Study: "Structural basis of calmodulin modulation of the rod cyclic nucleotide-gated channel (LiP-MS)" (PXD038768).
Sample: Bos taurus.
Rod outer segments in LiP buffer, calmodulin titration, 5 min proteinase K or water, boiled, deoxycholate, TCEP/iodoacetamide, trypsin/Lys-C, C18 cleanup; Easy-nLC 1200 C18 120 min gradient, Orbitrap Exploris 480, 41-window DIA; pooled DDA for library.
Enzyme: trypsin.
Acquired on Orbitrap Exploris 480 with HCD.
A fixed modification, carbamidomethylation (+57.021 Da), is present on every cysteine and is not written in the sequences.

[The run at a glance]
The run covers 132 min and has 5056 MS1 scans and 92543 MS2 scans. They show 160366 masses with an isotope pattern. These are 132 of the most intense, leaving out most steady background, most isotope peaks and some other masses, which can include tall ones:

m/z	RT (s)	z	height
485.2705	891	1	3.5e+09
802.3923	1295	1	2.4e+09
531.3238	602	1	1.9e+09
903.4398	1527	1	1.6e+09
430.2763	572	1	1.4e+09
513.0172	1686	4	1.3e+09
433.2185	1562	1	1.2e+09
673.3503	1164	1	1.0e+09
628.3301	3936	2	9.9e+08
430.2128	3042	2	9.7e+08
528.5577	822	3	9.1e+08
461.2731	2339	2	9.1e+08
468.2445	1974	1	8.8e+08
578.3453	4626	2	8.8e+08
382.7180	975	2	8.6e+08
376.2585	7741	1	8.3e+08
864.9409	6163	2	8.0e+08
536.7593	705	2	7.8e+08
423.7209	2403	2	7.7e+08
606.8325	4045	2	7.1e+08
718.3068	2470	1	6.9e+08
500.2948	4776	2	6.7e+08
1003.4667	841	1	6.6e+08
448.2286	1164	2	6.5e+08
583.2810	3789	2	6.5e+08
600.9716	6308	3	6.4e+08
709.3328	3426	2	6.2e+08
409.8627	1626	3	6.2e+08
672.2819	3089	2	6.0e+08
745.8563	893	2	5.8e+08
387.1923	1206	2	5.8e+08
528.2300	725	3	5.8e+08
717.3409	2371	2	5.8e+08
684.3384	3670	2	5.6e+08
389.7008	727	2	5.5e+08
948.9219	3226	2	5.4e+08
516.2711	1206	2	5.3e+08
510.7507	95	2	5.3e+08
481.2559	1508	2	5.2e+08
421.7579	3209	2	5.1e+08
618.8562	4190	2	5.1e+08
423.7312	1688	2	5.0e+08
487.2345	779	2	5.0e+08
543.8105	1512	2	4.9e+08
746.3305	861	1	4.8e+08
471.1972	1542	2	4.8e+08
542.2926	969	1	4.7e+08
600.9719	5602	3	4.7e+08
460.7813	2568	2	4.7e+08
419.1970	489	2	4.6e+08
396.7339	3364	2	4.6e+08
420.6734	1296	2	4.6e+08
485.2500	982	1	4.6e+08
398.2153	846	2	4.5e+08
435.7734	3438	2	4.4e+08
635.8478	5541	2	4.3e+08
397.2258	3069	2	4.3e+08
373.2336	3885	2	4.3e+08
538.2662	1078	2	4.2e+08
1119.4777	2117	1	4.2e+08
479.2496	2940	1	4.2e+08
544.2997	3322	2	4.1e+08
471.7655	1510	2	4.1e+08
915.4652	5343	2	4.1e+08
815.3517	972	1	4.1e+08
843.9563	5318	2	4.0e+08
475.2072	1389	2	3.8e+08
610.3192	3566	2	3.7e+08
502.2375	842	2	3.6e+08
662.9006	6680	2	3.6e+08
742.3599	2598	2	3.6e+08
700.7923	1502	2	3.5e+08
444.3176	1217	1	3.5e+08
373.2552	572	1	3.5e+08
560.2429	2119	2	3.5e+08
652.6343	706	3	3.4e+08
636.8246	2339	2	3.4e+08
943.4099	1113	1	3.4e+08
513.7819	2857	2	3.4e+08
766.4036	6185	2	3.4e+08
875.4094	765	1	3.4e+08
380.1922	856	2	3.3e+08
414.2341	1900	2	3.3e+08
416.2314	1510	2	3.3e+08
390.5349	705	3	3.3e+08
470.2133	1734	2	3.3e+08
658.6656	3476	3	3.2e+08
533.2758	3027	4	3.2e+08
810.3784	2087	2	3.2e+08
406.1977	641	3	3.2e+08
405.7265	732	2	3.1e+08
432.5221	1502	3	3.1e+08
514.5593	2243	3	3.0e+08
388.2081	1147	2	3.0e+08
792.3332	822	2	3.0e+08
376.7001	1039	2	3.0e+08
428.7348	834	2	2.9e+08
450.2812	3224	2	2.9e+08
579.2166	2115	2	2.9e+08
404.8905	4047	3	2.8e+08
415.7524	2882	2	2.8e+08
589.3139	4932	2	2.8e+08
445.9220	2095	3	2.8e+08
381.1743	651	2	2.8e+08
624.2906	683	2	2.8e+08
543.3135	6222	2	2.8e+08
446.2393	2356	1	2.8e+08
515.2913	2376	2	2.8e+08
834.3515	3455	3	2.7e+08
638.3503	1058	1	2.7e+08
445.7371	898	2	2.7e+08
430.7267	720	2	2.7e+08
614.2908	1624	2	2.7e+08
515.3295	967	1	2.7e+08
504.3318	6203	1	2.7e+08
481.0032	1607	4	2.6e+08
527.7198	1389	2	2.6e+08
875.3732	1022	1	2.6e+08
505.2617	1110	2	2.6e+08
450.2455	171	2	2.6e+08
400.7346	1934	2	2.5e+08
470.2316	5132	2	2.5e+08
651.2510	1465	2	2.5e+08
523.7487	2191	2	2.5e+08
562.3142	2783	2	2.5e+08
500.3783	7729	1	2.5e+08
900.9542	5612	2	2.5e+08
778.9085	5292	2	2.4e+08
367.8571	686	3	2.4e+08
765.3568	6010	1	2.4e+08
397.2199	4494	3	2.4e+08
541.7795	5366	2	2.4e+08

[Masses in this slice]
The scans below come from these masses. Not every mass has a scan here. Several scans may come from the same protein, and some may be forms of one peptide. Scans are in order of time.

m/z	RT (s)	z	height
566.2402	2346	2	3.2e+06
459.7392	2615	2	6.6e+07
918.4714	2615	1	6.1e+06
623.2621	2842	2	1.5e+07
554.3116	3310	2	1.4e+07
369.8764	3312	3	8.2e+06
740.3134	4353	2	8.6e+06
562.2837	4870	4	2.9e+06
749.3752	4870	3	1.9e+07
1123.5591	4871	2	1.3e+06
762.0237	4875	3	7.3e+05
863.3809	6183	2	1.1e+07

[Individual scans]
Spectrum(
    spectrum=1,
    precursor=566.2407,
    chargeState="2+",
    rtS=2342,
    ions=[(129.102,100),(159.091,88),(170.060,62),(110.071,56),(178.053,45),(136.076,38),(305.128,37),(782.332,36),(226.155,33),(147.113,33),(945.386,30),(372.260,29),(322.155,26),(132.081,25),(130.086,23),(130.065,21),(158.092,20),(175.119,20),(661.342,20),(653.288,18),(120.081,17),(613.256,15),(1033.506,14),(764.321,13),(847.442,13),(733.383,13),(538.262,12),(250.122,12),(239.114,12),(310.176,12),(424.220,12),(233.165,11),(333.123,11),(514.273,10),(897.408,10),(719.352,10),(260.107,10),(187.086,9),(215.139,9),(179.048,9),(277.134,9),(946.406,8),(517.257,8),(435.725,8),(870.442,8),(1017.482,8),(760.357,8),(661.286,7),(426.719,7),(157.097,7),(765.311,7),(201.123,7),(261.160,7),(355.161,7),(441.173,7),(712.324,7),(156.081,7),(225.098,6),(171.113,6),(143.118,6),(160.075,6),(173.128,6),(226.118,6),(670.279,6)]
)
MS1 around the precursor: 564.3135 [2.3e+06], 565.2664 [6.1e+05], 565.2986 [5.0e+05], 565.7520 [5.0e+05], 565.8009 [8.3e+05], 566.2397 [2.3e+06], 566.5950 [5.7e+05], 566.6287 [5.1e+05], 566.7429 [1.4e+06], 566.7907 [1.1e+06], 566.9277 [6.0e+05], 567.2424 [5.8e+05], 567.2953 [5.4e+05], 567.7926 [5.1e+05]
Identified fragments: 147.113 -> y1 +K, 310.176 -> y2 +Y, 424.220 -> y3 +N, 538.262 -> y4 +N, 653.288 -> y5 +D, 782.332 -> y6 +E, 945.386 -> y7 +Y, 129.102 -> y1-H2O, 130.086 -> y1-NH3, 764.321 -> y6-H2O, 765.311 -> y6-NH3, 322.155 -> a2, 136.076 -> immonium Y, 159.091 -> immonium W
Interpretation: WYEDNNYK
P(correct): 0.99
Source protein: Retinal-specific phospholipid-transporting ATPase ABCA4 (ABCA4, F1MWM0)

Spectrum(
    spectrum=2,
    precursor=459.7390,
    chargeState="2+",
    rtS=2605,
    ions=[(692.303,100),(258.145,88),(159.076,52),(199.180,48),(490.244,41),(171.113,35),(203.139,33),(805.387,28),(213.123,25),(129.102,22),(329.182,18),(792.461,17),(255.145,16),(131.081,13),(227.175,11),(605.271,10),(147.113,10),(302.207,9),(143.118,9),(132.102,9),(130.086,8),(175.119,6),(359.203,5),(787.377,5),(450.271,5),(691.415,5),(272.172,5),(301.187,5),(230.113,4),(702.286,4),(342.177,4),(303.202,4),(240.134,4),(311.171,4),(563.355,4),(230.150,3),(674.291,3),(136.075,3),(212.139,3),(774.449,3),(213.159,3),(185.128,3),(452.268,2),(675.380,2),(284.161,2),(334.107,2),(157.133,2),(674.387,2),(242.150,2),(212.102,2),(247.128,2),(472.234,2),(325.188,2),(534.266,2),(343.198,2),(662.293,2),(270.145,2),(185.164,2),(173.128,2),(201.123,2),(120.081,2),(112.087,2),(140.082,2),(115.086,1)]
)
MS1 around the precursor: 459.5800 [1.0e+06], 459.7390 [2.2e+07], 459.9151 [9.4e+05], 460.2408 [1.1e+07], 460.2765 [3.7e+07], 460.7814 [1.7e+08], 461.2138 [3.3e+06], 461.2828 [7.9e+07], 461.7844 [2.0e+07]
Identified fragments: 175.119 -> y1 +R, 272.172 -> y2 +P, 359.203 -> y3 +S, 490.244 -> y4 +M, 605.271 -> y5 +D, 692.303 -> y6 +S, 805.387 -> y7 +L, 227.175 -> b2 +IL, 255.145 -> y2-NH3, 342.177 -> y3-NH3, 472.234 -> y4-H2O, 674.291 -> y6-H2O, 787.377 -> y7-H2O, 199.180 -> a2, 334.107 -> internal-SDM, 112.087 -> immonium R-NH3
Interpretation: ILSDMSPR
P(correct): 0.99
Source protein: Retinal-specific phospholipid-transporting ATPase ABCA4 (ABCA4, F1MWM0)

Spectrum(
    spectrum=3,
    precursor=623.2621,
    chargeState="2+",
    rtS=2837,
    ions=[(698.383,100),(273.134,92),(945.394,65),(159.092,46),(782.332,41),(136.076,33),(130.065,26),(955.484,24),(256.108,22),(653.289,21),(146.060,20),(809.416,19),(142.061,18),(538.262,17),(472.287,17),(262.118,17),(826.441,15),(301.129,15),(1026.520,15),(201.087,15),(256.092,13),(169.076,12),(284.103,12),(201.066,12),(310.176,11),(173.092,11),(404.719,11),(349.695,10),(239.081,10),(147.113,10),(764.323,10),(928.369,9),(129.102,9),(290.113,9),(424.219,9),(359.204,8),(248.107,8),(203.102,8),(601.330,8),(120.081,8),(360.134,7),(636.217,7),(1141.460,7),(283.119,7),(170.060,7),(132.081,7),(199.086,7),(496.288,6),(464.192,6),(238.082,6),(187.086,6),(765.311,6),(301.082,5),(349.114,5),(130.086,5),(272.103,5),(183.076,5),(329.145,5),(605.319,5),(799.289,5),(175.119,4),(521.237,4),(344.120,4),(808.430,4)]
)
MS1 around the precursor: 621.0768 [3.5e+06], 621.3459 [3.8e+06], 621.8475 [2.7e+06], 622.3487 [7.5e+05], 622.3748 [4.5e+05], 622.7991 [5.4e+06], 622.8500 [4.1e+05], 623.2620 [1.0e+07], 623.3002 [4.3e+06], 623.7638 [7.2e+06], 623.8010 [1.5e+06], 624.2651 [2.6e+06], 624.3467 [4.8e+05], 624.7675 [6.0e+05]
Against scan 1, the neutral mass is about 114.04 Da heavier. The peaks in common include scan 1's y1, y2, y3, y4, y5, y6 and y7.
Identified fragments: 147.113 -> y1 +K, 310.176 -> y2 +Y, 424.219 -> y3 +N, 538.262 -> y4 +N, 653.289 -> y5 +D, 782.332 -> y6 +E, 945.394 -> y7 +Y, 301.129 -> b2 +NW, 464.192 -> b3 +Y, 129.102 -> y1-H2O, 130.086 -> y1-NH3, 521.237 -> y4-NH3, 764.323 -> y6-H2O, 765.311 -> y6-NH3, 928.369 -> y7-NH3, 283.119 -> b2-H2O, 284.103 -> b2-NH3, 273.134 -> a2, 344.120 -> internal-DNN, 136.076 -> immonium Y, 159.092 -> immonium W
Interpretation: NWYEDNNYK
P(correct): 0.99
Source protein: Retinal-specific phospholipid-transporting ATPase ABCA4 (ABCA4, F1MWM0)

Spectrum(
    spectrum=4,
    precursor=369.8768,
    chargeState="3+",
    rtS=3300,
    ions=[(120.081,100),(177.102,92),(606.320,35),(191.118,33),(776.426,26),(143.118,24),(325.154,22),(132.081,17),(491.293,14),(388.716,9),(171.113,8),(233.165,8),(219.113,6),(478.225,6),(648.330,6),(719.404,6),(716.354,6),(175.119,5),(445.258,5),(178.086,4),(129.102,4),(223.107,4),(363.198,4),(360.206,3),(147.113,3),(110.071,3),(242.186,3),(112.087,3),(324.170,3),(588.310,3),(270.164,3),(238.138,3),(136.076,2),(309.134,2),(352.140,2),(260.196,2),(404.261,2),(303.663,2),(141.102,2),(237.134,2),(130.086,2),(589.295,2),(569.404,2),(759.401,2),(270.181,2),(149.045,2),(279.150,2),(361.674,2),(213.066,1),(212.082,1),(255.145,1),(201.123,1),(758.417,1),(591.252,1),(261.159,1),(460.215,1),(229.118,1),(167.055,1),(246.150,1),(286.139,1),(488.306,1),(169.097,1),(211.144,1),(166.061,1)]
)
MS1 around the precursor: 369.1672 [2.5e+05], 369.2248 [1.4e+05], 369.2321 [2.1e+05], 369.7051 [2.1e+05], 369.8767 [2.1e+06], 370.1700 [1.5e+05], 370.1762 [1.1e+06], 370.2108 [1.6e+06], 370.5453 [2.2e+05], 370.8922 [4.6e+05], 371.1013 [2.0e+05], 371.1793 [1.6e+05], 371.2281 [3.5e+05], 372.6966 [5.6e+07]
Identified fragments: 147.113 -> y1 +K, 404.261 -> y3 +TR, 491.293 -> y4 +S, 246.150 -> y4(2+), 606.320 -> y5 +D, 303.663 -> y5(2+), 719.404 -> y6 +I, 360.206 -> y6(2+), 776.426 -> y7 +G, 388.716 -> y7(2+), 445.258 -> y8(2+) +L, 219.113 -> b2 +AF, 129.102 -> y1-H2O, 130.086 -> y1-NH3, 588.310 -> y5-H2O, 589.295 -> y5-NH3, 758.417 -> y7-H2O, 759.401 -> y7-NH3, 191.118 -> a2, 143.118 -> internal-LG-CO, 171.113 -> internal-LG, 201.123 -> internal-ID-CO, 229.118 -> internal-ID, 233.165 -> internal-FL-CO, 261.159 -> internal-FL, 286.139 -> internal-GID, 460.215 -> internal-DSTR, 112.087 -> immonium R-NH3, 120.081 -> immonium F
Interpretation: AFLGIDSTRK
P(correct): 0.99
Source protein: Retinal-specific phospholipid-transporting ATPase ABCA4 (ABCA4, F1MWM0)

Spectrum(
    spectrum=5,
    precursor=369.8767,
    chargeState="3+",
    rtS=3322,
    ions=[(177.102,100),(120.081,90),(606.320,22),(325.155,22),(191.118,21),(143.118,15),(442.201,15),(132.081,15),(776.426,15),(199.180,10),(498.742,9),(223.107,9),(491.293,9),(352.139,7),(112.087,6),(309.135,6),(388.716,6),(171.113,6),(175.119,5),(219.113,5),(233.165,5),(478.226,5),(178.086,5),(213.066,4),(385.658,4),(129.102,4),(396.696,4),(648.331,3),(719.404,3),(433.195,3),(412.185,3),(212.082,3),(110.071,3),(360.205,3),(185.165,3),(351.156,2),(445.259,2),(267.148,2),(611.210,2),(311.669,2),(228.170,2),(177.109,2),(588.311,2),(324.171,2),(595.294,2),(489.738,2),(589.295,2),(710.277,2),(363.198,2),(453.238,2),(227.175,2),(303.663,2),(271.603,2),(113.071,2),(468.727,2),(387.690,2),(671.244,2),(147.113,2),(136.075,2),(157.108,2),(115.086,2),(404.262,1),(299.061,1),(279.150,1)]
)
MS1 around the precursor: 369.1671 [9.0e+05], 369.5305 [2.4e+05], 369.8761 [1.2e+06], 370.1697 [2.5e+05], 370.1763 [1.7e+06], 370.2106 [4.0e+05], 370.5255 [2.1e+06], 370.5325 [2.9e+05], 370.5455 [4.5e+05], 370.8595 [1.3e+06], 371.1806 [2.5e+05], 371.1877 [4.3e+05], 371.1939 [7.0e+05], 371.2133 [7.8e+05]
The same precursor as scan 4 and at about the same time. Recurring here: scan 4's y4, y5, y5(2+), y6, y6(2+), y7, y7(2+) and y8(2+).
Identified fragments: 147.113 -> y1 +K, 404.262 -> y3 +TR, 491.293 -> y4 +S, 606.320 -> y5 +D, 303.663 -> y5(2+), 719.404 -> y6 +I, 360.205 -> y6(2+), 776.426 -> y7 +G, 388.716 -> y7(2+), 445.259 -> y8(2+) +L, 219.113 -> b2 +AF, 129.102 -> y1-H2O, 588.311 -> y5-H2O, 589.295 -> y5-NH3, 191.118 -> a2, 112.087 -> immonium R-NH3, 120.081 -> immonium F
Interpretation: AFLGIDSTRK
P(correct): 0.99
Source protein: Retinal-specific phospholipid-transporting ATPase ABCA4 (ABCA4, F1MWM0)

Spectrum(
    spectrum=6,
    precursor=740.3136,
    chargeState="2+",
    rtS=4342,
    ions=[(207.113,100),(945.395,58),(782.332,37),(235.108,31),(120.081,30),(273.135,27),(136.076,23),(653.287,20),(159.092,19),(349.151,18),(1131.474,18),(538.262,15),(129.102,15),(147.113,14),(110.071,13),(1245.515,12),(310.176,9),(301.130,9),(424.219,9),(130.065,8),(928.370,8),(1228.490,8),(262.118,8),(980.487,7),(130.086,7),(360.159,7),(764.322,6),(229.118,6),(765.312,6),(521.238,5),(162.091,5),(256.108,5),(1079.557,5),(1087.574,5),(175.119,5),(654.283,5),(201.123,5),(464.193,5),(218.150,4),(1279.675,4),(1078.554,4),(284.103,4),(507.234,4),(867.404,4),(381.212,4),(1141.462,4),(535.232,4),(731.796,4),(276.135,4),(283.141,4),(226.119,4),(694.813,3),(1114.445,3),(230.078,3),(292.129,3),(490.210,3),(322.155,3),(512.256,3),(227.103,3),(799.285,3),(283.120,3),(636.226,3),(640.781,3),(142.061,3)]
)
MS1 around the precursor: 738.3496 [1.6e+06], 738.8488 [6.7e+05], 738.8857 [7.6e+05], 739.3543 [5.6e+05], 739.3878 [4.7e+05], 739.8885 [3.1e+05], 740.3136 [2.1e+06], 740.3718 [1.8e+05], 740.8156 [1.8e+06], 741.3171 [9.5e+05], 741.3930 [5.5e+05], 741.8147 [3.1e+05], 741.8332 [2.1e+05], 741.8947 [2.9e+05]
Against scan 3, the neutral mass is about 234.10 Da heavier. Recurring here: scan 3's y1, y2, y3, y4, y5, y6 and y7. Shifted by that mass: scan 3's b2 to 535.232 (b4 here).
Identified fragments: 147.113 -> y1 +K, 310.176 -> y2 +Y, 424.219 -> y3 +N, 538.262 -> y4 +N, 653.287 -> y5 +D, 782.332 -> y6 +E, 945.395 -> y7 +Y, 1131.474 -> y8 +W, 1245.515 -> y9 +N, 235.108 -> b2 +SF, 349.151 -> b3 +N, 535.232 -> b4 +W, 129.102 -> y1-H2O, 130.086 -> y1-NH3, 521.238 -> y4-NH3, 764.322 -> y6-H2O, 765.312 -> y6-NH3, 928.370 -> y7-NH3, 464.193 -> y7-H2O(2+), 1114.445 -> y8-NH3, 1228.490 -> y9-NH3, 207.113 -> a2, 507.234 -> a4, 731.796 -> parent-NH3(2+), 230.078 -> internal-DN, 262.118 -> internal-FN, 273.135 -> internal-NW-CO, 301.130 -> internal-NW, 120.081 -> immonium F, 136.076 -> immonium Y, 159.092 -> immonium W
Interpretation: SFNWYEDNNYK
P(correct): 0.99
Source protein: Retinal-specific phospholipid-transporting ATPase ABCA4 (ABCA4, F1MWM0)

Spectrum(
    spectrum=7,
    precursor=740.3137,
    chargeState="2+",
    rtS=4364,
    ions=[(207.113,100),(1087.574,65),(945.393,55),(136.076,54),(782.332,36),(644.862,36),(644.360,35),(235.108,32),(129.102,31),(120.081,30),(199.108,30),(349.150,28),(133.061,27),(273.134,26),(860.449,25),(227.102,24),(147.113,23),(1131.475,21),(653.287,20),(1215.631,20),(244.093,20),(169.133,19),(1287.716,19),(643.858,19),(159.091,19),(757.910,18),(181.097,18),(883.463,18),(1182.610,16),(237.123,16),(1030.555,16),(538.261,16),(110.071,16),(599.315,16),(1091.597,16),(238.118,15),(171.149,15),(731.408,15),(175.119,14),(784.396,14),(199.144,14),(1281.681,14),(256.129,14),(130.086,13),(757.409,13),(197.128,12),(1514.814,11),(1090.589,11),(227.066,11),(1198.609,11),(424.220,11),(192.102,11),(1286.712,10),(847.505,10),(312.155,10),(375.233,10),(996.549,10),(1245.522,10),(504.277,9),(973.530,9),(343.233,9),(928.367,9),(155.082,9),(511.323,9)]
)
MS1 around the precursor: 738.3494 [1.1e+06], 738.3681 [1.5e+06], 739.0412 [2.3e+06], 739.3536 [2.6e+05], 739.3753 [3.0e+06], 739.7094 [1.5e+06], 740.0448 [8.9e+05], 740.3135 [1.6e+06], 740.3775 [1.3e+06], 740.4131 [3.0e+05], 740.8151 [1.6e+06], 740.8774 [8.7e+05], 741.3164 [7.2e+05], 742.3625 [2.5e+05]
Same precursor as scan 6 and at about the same time. Recurring here: scan 6's y1, y3, y4, y5, y6, y7, y8 and y9.
Identified fragments: 147.113 -> y1 +K, 424.220 -> y3 +NY, 538.261 -> y4 +N, 653.287 -> y5 +D, 782.332 -> y6 +E, 945.393 -> y7 +Y, 1131.475 -> y8 +W, 1245.522 -> y9 +N, 235.108 -> b2 +SF, 349.150 -> b3 +N, 129.102 -> y1-H2O, 130.086 -> y1-NH3, 928.367 -> y7-NH3, 207.113 -> a2, 120.081 -> immonium F, 136.076 -> immonium Y, 159.091 -> immonium W
Interpretation: SFNWYEDNNYK
P(correct): 0.99
Source protein: Retinal-specific phospholipid-transporting ATPase ABCA4 (ABCA4, F1MWM0)

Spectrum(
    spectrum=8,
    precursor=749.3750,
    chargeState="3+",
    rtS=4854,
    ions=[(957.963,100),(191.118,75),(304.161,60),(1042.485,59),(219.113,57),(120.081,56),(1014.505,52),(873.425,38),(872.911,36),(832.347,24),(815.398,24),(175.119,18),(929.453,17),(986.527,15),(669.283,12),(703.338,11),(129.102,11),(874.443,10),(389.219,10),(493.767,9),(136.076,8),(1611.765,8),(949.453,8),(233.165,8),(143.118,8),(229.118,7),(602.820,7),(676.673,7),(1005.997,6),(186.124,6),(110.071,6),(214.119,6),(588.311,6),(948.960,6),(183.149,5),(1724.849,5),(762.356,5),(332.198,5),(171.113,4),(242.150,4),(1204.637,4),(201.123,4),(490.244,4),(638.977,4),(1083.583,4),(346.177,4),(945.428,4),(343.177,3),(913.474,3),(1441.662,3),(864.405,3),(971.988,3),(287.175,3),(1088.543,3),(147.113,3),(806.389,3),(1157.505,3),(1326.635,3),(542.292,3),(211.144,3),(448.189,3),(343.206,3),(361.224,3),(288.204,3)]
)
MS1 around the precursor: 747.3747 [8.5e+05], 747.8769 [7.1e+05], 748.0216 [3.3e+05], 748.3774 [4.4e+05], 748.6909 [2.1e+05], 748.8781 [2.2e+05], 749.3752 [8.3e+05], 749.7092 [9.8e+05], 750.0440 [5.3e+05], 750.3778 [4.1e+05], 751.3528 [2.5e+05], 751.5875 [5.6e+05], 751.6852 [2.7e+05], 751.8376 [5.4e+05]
Against scan 4, this peptide measures about 1138.49 Da heavier. The peaks in common include scan 4's b2. Shifted by that mass, divided by the ion's charge: scan 4's y4(2+) to 815.398 (y13(2+) here), y5(2+) to 872.911 (y14(2+) here), y6(2+) to 929.453 (y15(2+) here), y7(2+) to 957.963 (y16(2+) here), y8(2+) to 1014.505 (y17(2+) here).
Identified fragments: 175.119 -> y1 +R, 304.161 -> y2 +E, 669.283 -> y5 +SYD, 832.347 -> y6 +Y, 945.428 -> y7 +I, 1042.485 -> y8 +P, 1157.505 -> y9 +D, 815.398 -> y13(2+), 872.911 -> y14(2+) +D, 929.453 -> y15(2+) +I, 957.963 -> y16(2+) +G, 638.977 -> y16(3+), 1014.505 -> y17(2+) +L, 676.673 -> y17(3+), 219.113 -> b2 +AF, 332.198 -> b3 +L, 389.219 -> b4 +G, 1204.637 -> b11, 602.820 -> b11(2+), 971.988 -> b17(2+), 1611.765 -> y13-H2O, 806.389 -> y13-H2O(2+), 864.405 -> y14-NH3(2+), 948.960 -> y16-H2O(2+), 949.453 -> y16-NH3(2+), 1005.997 -> y17-NH3(2+), 191.118 -> a2, 361.224 -> a4, 143.118 -> internal-LG-CO, 171.113 -> internal-LG, 183.149 -> internal-PI-CO, 201.123 -> internal-ID-CO, 211.144 -> internal-PI, 229.118 -> internal-ID, 120.081 -> immonium F, 136.076 -> immonium Y
Interpretation: AFLGIDSTRKDPIYSYDER
P(correct): 0.99
Source protein: Retinal-specific phospholipid-transporting ATPase ABCA4 (ABCA4, F1MWM0)

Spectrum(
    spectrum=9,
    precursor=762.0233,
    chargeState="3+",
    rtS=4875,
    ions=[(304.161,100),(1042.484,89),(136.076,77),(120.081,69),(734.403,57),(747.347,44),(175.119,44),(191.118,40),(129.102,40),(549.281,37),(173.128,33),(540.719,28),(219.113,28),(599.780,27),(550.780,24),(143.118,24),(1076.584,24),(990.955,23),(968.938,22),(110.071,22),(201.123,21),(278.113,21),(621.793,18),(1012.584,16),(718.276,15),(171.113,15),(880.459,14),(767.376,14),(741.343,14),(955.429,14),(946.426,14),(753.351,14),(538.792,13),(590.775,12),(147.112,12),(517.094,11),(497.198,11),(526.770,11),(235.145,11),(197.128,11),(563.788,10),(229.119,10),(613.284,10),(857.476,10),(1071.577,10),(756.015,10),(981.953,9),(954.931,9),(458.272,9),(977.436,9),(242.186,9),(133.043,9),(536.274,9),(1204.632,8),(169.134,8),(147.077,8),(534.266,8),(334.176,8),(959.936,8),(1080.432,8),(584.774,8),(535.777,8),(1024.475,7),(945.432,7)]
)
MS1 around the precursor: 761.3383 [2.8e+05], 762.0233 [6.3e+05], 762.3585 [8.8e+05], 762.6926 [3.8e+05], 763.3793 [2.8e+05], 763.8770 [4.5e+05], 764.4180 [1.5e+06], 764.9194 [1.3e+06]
Identified fragments: 175.119 -> y1 +R, 304.161 -> y2 +E, 945.432 -> y7, 1042.484 -> y8 +P, 219.113 -> b2 +AF, 621.793 -> b11(2+), 990.955 -> b17(2+), 1024.475 -> y8-H2O, 613.284 -> b11-NH3(2+), 981.953 -> b17-H2O(2+), 191.118 -> a2, 756.015 -> parent-H2O(3+), 143.118 -> internal-LG-CO, 171.113 -> internal-LG, 201.123 -> internal-ID-CO, 229.119 -> internal-ID, 120.081 -> immonium F, 136.076 -> immonium Y
Interpretation: AFLGIDSTRKDPIYSYDER with a calcium ion in place of two protons (+37.947 Da); the site is not settled
P(correct): 0.40
Source protein: Retinal-specific phospholipid-transporting ATPase ABCA4 (ABCA4, F1MWM0), if the peptide is right

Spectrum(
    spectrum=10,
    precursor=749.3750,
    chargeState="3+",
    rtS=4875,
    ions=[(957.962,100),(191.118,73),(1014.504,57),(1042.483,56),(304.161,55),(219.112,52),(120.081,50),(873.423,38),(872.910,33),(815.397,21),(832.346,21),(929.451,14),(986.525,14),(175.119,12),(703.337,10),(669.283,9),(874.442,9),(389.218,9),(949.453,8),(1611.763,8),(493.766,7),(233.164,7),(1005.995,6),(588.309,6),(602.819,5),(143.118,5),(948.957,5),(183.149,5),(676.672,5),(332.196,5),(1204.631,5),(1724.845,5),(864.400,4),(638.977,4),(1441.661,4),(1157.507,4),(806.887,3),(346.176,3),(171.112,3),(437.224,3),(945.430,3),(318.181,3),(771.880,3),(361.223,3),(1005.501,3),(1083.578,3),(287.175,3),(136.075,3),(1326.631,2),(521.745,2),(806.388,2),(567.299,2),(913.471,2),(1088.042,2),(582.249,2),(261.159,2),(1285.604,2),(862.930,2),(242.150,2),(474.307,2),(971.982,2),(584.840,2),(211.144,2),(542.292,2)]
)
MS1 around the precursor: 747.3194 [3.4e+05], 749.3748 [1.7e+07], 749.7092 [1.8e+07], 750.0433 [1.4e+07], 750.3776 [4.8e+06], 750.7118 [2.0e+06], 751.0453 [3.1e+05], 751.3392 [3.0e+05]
Same precursor as scan 8 and at about the same time. Shared peaks include that scan's y9, y13(2+), y14(2+), y15(2+), y16(2+), y16(3+), y17(2+) and y17(3+).
Identified fragments: 175.119 -> y1 +R, 304.161 -> y2 +E, 582.249 -> y4 +YD, 669.283 -> y5 +S, 832.346 -> y6 +Y, 945.430 -> y7 +I, 1042.483 -> y8 +P, 521.745 -> y8(2+), 1157.507 -> y9 +D, 1285.604 -> y10 +K, 771.880 -> y12(2+) +TR, 815.397 -> y13(2+) +S, 872.910 -> y14(2+) +D, 929.451 -> y15(2+) +I, 957.962 -> y16(2+) +G, 638.977 -> y16(3+), 1014.504 -> y17(2+) +L, 676.672 -> y17(3+), 1088.042 -> y18(2+) +F, 219.112 -> b2 +AF, 332.196 -> b3 +L, 389.218 -> b4 +G, 1204.631 -> b11, 602.819 -> b11(2+), 971.982 -> b17(2+), 1611.763 -> y13-H2O, 806.388 -> y13-H2O(2+), 806.887 -> y13-NH3(2+), 864.400 -> y14-NH3(2+), 948.957 -> y16-H2O(2+), 949.453 -> y16-NH3(2+), 1005.501 -> y17-H2O(2+), 1005.995 -> y17-NH3(2+), 191.118 -> a2, 361.223 -> a4, 143.118 -> internal-LG-CO, 171.112 -> internal-LG, 183.149 -> internal-PI-CO, 211.144 -> internal-PI, 233.164 -> internal-FL-CO, 261.159 -> internal-FL, 318.181 -> internal-FLG, 120.081 -> immonium F, 136.075 -> immonium Y
Interpretation: AFLGIDSTRKDPIYSYDER
P(correct): 0.99
Source protein: Retinal-specific phospholipid-transporting ATPase ABCA4 (ABCA4, F1MWM0)

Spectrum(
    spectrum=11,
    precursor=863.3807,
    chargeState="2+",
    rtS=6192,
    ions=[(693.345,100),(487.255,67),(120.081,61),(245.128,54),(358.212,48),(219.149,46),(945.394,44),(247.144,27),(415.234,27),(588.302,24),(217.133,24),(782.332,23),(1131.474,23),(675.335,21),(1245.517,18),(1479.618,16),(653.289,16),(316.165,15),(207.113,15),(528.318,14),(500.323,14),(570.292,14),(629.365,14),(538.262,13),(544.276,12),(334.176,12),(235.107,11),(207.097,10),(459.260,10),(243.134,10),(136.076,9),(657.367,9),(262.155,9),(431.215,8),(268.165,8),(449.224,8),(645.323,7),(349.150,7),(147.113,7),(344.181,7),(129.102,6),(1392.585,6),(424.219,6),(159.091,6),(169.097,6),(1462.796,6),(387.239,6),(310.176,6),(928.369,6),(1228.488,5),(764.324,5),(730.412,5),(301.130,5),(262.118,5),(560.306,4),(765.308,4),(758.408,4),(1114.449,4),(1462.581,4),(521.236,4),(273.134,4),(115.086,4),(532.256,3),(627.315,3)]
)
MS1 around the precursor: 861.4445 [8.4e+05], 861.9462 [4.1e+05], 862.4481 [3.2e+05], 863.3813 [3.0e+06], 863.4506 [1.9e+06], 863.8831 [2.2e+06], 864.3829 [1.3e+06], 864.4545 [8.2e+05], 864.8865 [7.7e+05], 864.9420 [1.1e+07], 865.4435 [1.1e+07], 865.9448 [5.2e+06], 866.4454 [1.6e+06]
Against scan 7, this peptide measures about 246.13 Da heavier. Recurring here: that scan's y1, y3, y4, y5, y6, y7, y8 and y9.
Identified fragments: 147.113 -> y1 +K, 310.176 -> y2 +Y, 424.219 -> y3 +N, 538.262 -> y4 +N, 653.289 -> y5 +D, 782.332 -> y6 +E, 945.394 -> y7 +Y, 1131.474 -> y8 +W, 1245.517 -> y9 +N, 1392.585 -> y10 +F, 1479.618 -> y11 +S, 247.144 -> b2 +VF, 334.176 -> b3 +S, 129.102 -> y1-H2O, 521.236 -> y4-NH3, 764.324 -> y6-H2O, 765.308 -> y6-NH3, 928.369 -> y7-NH3, 1114.449 -> y8-NH3, 1228.488 -> y9-NH3, 1462.581 -> y11-NH3, 316.165 -> b3-H2O, 219.149 -> a2, 349.150 -> internal-SFN, 120.081 -> immonium F, 136.076 -> immonium Y, 159.091 -> immonium W
Interpretation: VFSFNWYEDNNYK
P(correct): 0.99
Source protein: Retinal-specific phospholipid-transporting ATPase ABCA4 (ABCA4, F1MWM0)

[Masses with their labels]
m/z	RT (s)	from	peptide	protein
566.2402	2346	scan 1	WYEDNNYK	ABCA4
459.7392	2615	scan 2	ILSDMSPR	ABCA4
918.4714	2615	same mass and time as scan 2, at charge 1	ILSDMSPR	ABCA4
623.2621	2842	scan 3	NWYEDNNYK	ABCA4
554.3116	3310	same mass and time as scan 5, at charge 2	AFLGIDSTRK	ABCA4
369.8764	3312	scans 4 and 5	AFLGIDSTRK	ABCA4
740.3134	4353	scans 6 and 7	SFNWYEDNNYK	ABCA4
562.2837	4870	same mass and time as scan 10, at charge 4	AFLGIDSTRKDPIYSYDER	ABCA4
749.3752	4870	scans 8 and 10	AFLGIDSTRKDPIYSYDER	ABCA4
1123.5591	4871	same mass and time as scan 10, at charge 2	AFLGIDSTRKDPIYSYDER	ABCA4
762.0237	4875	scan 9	AFLGIDSTRKDPIYSYDER with a calcium ion in place of two protons (+37.947 Da); the site is not settled (only a guess)	ABCA4, if the peptide is right
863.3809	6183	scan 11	VFSFNWYEDNNYK	ABCA4

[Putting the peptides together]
- Scans 1, 2, 3, 4, 5, 6, 7, 8, 10 and 11: 7 peptides of Retinal-specific phospholipid-transporting ATPase ABCA4 (ABCA4, F1MWM0). These scans cover residues 276-283 and 334-365 of its 2281 residues. Scan 9 may belong here too.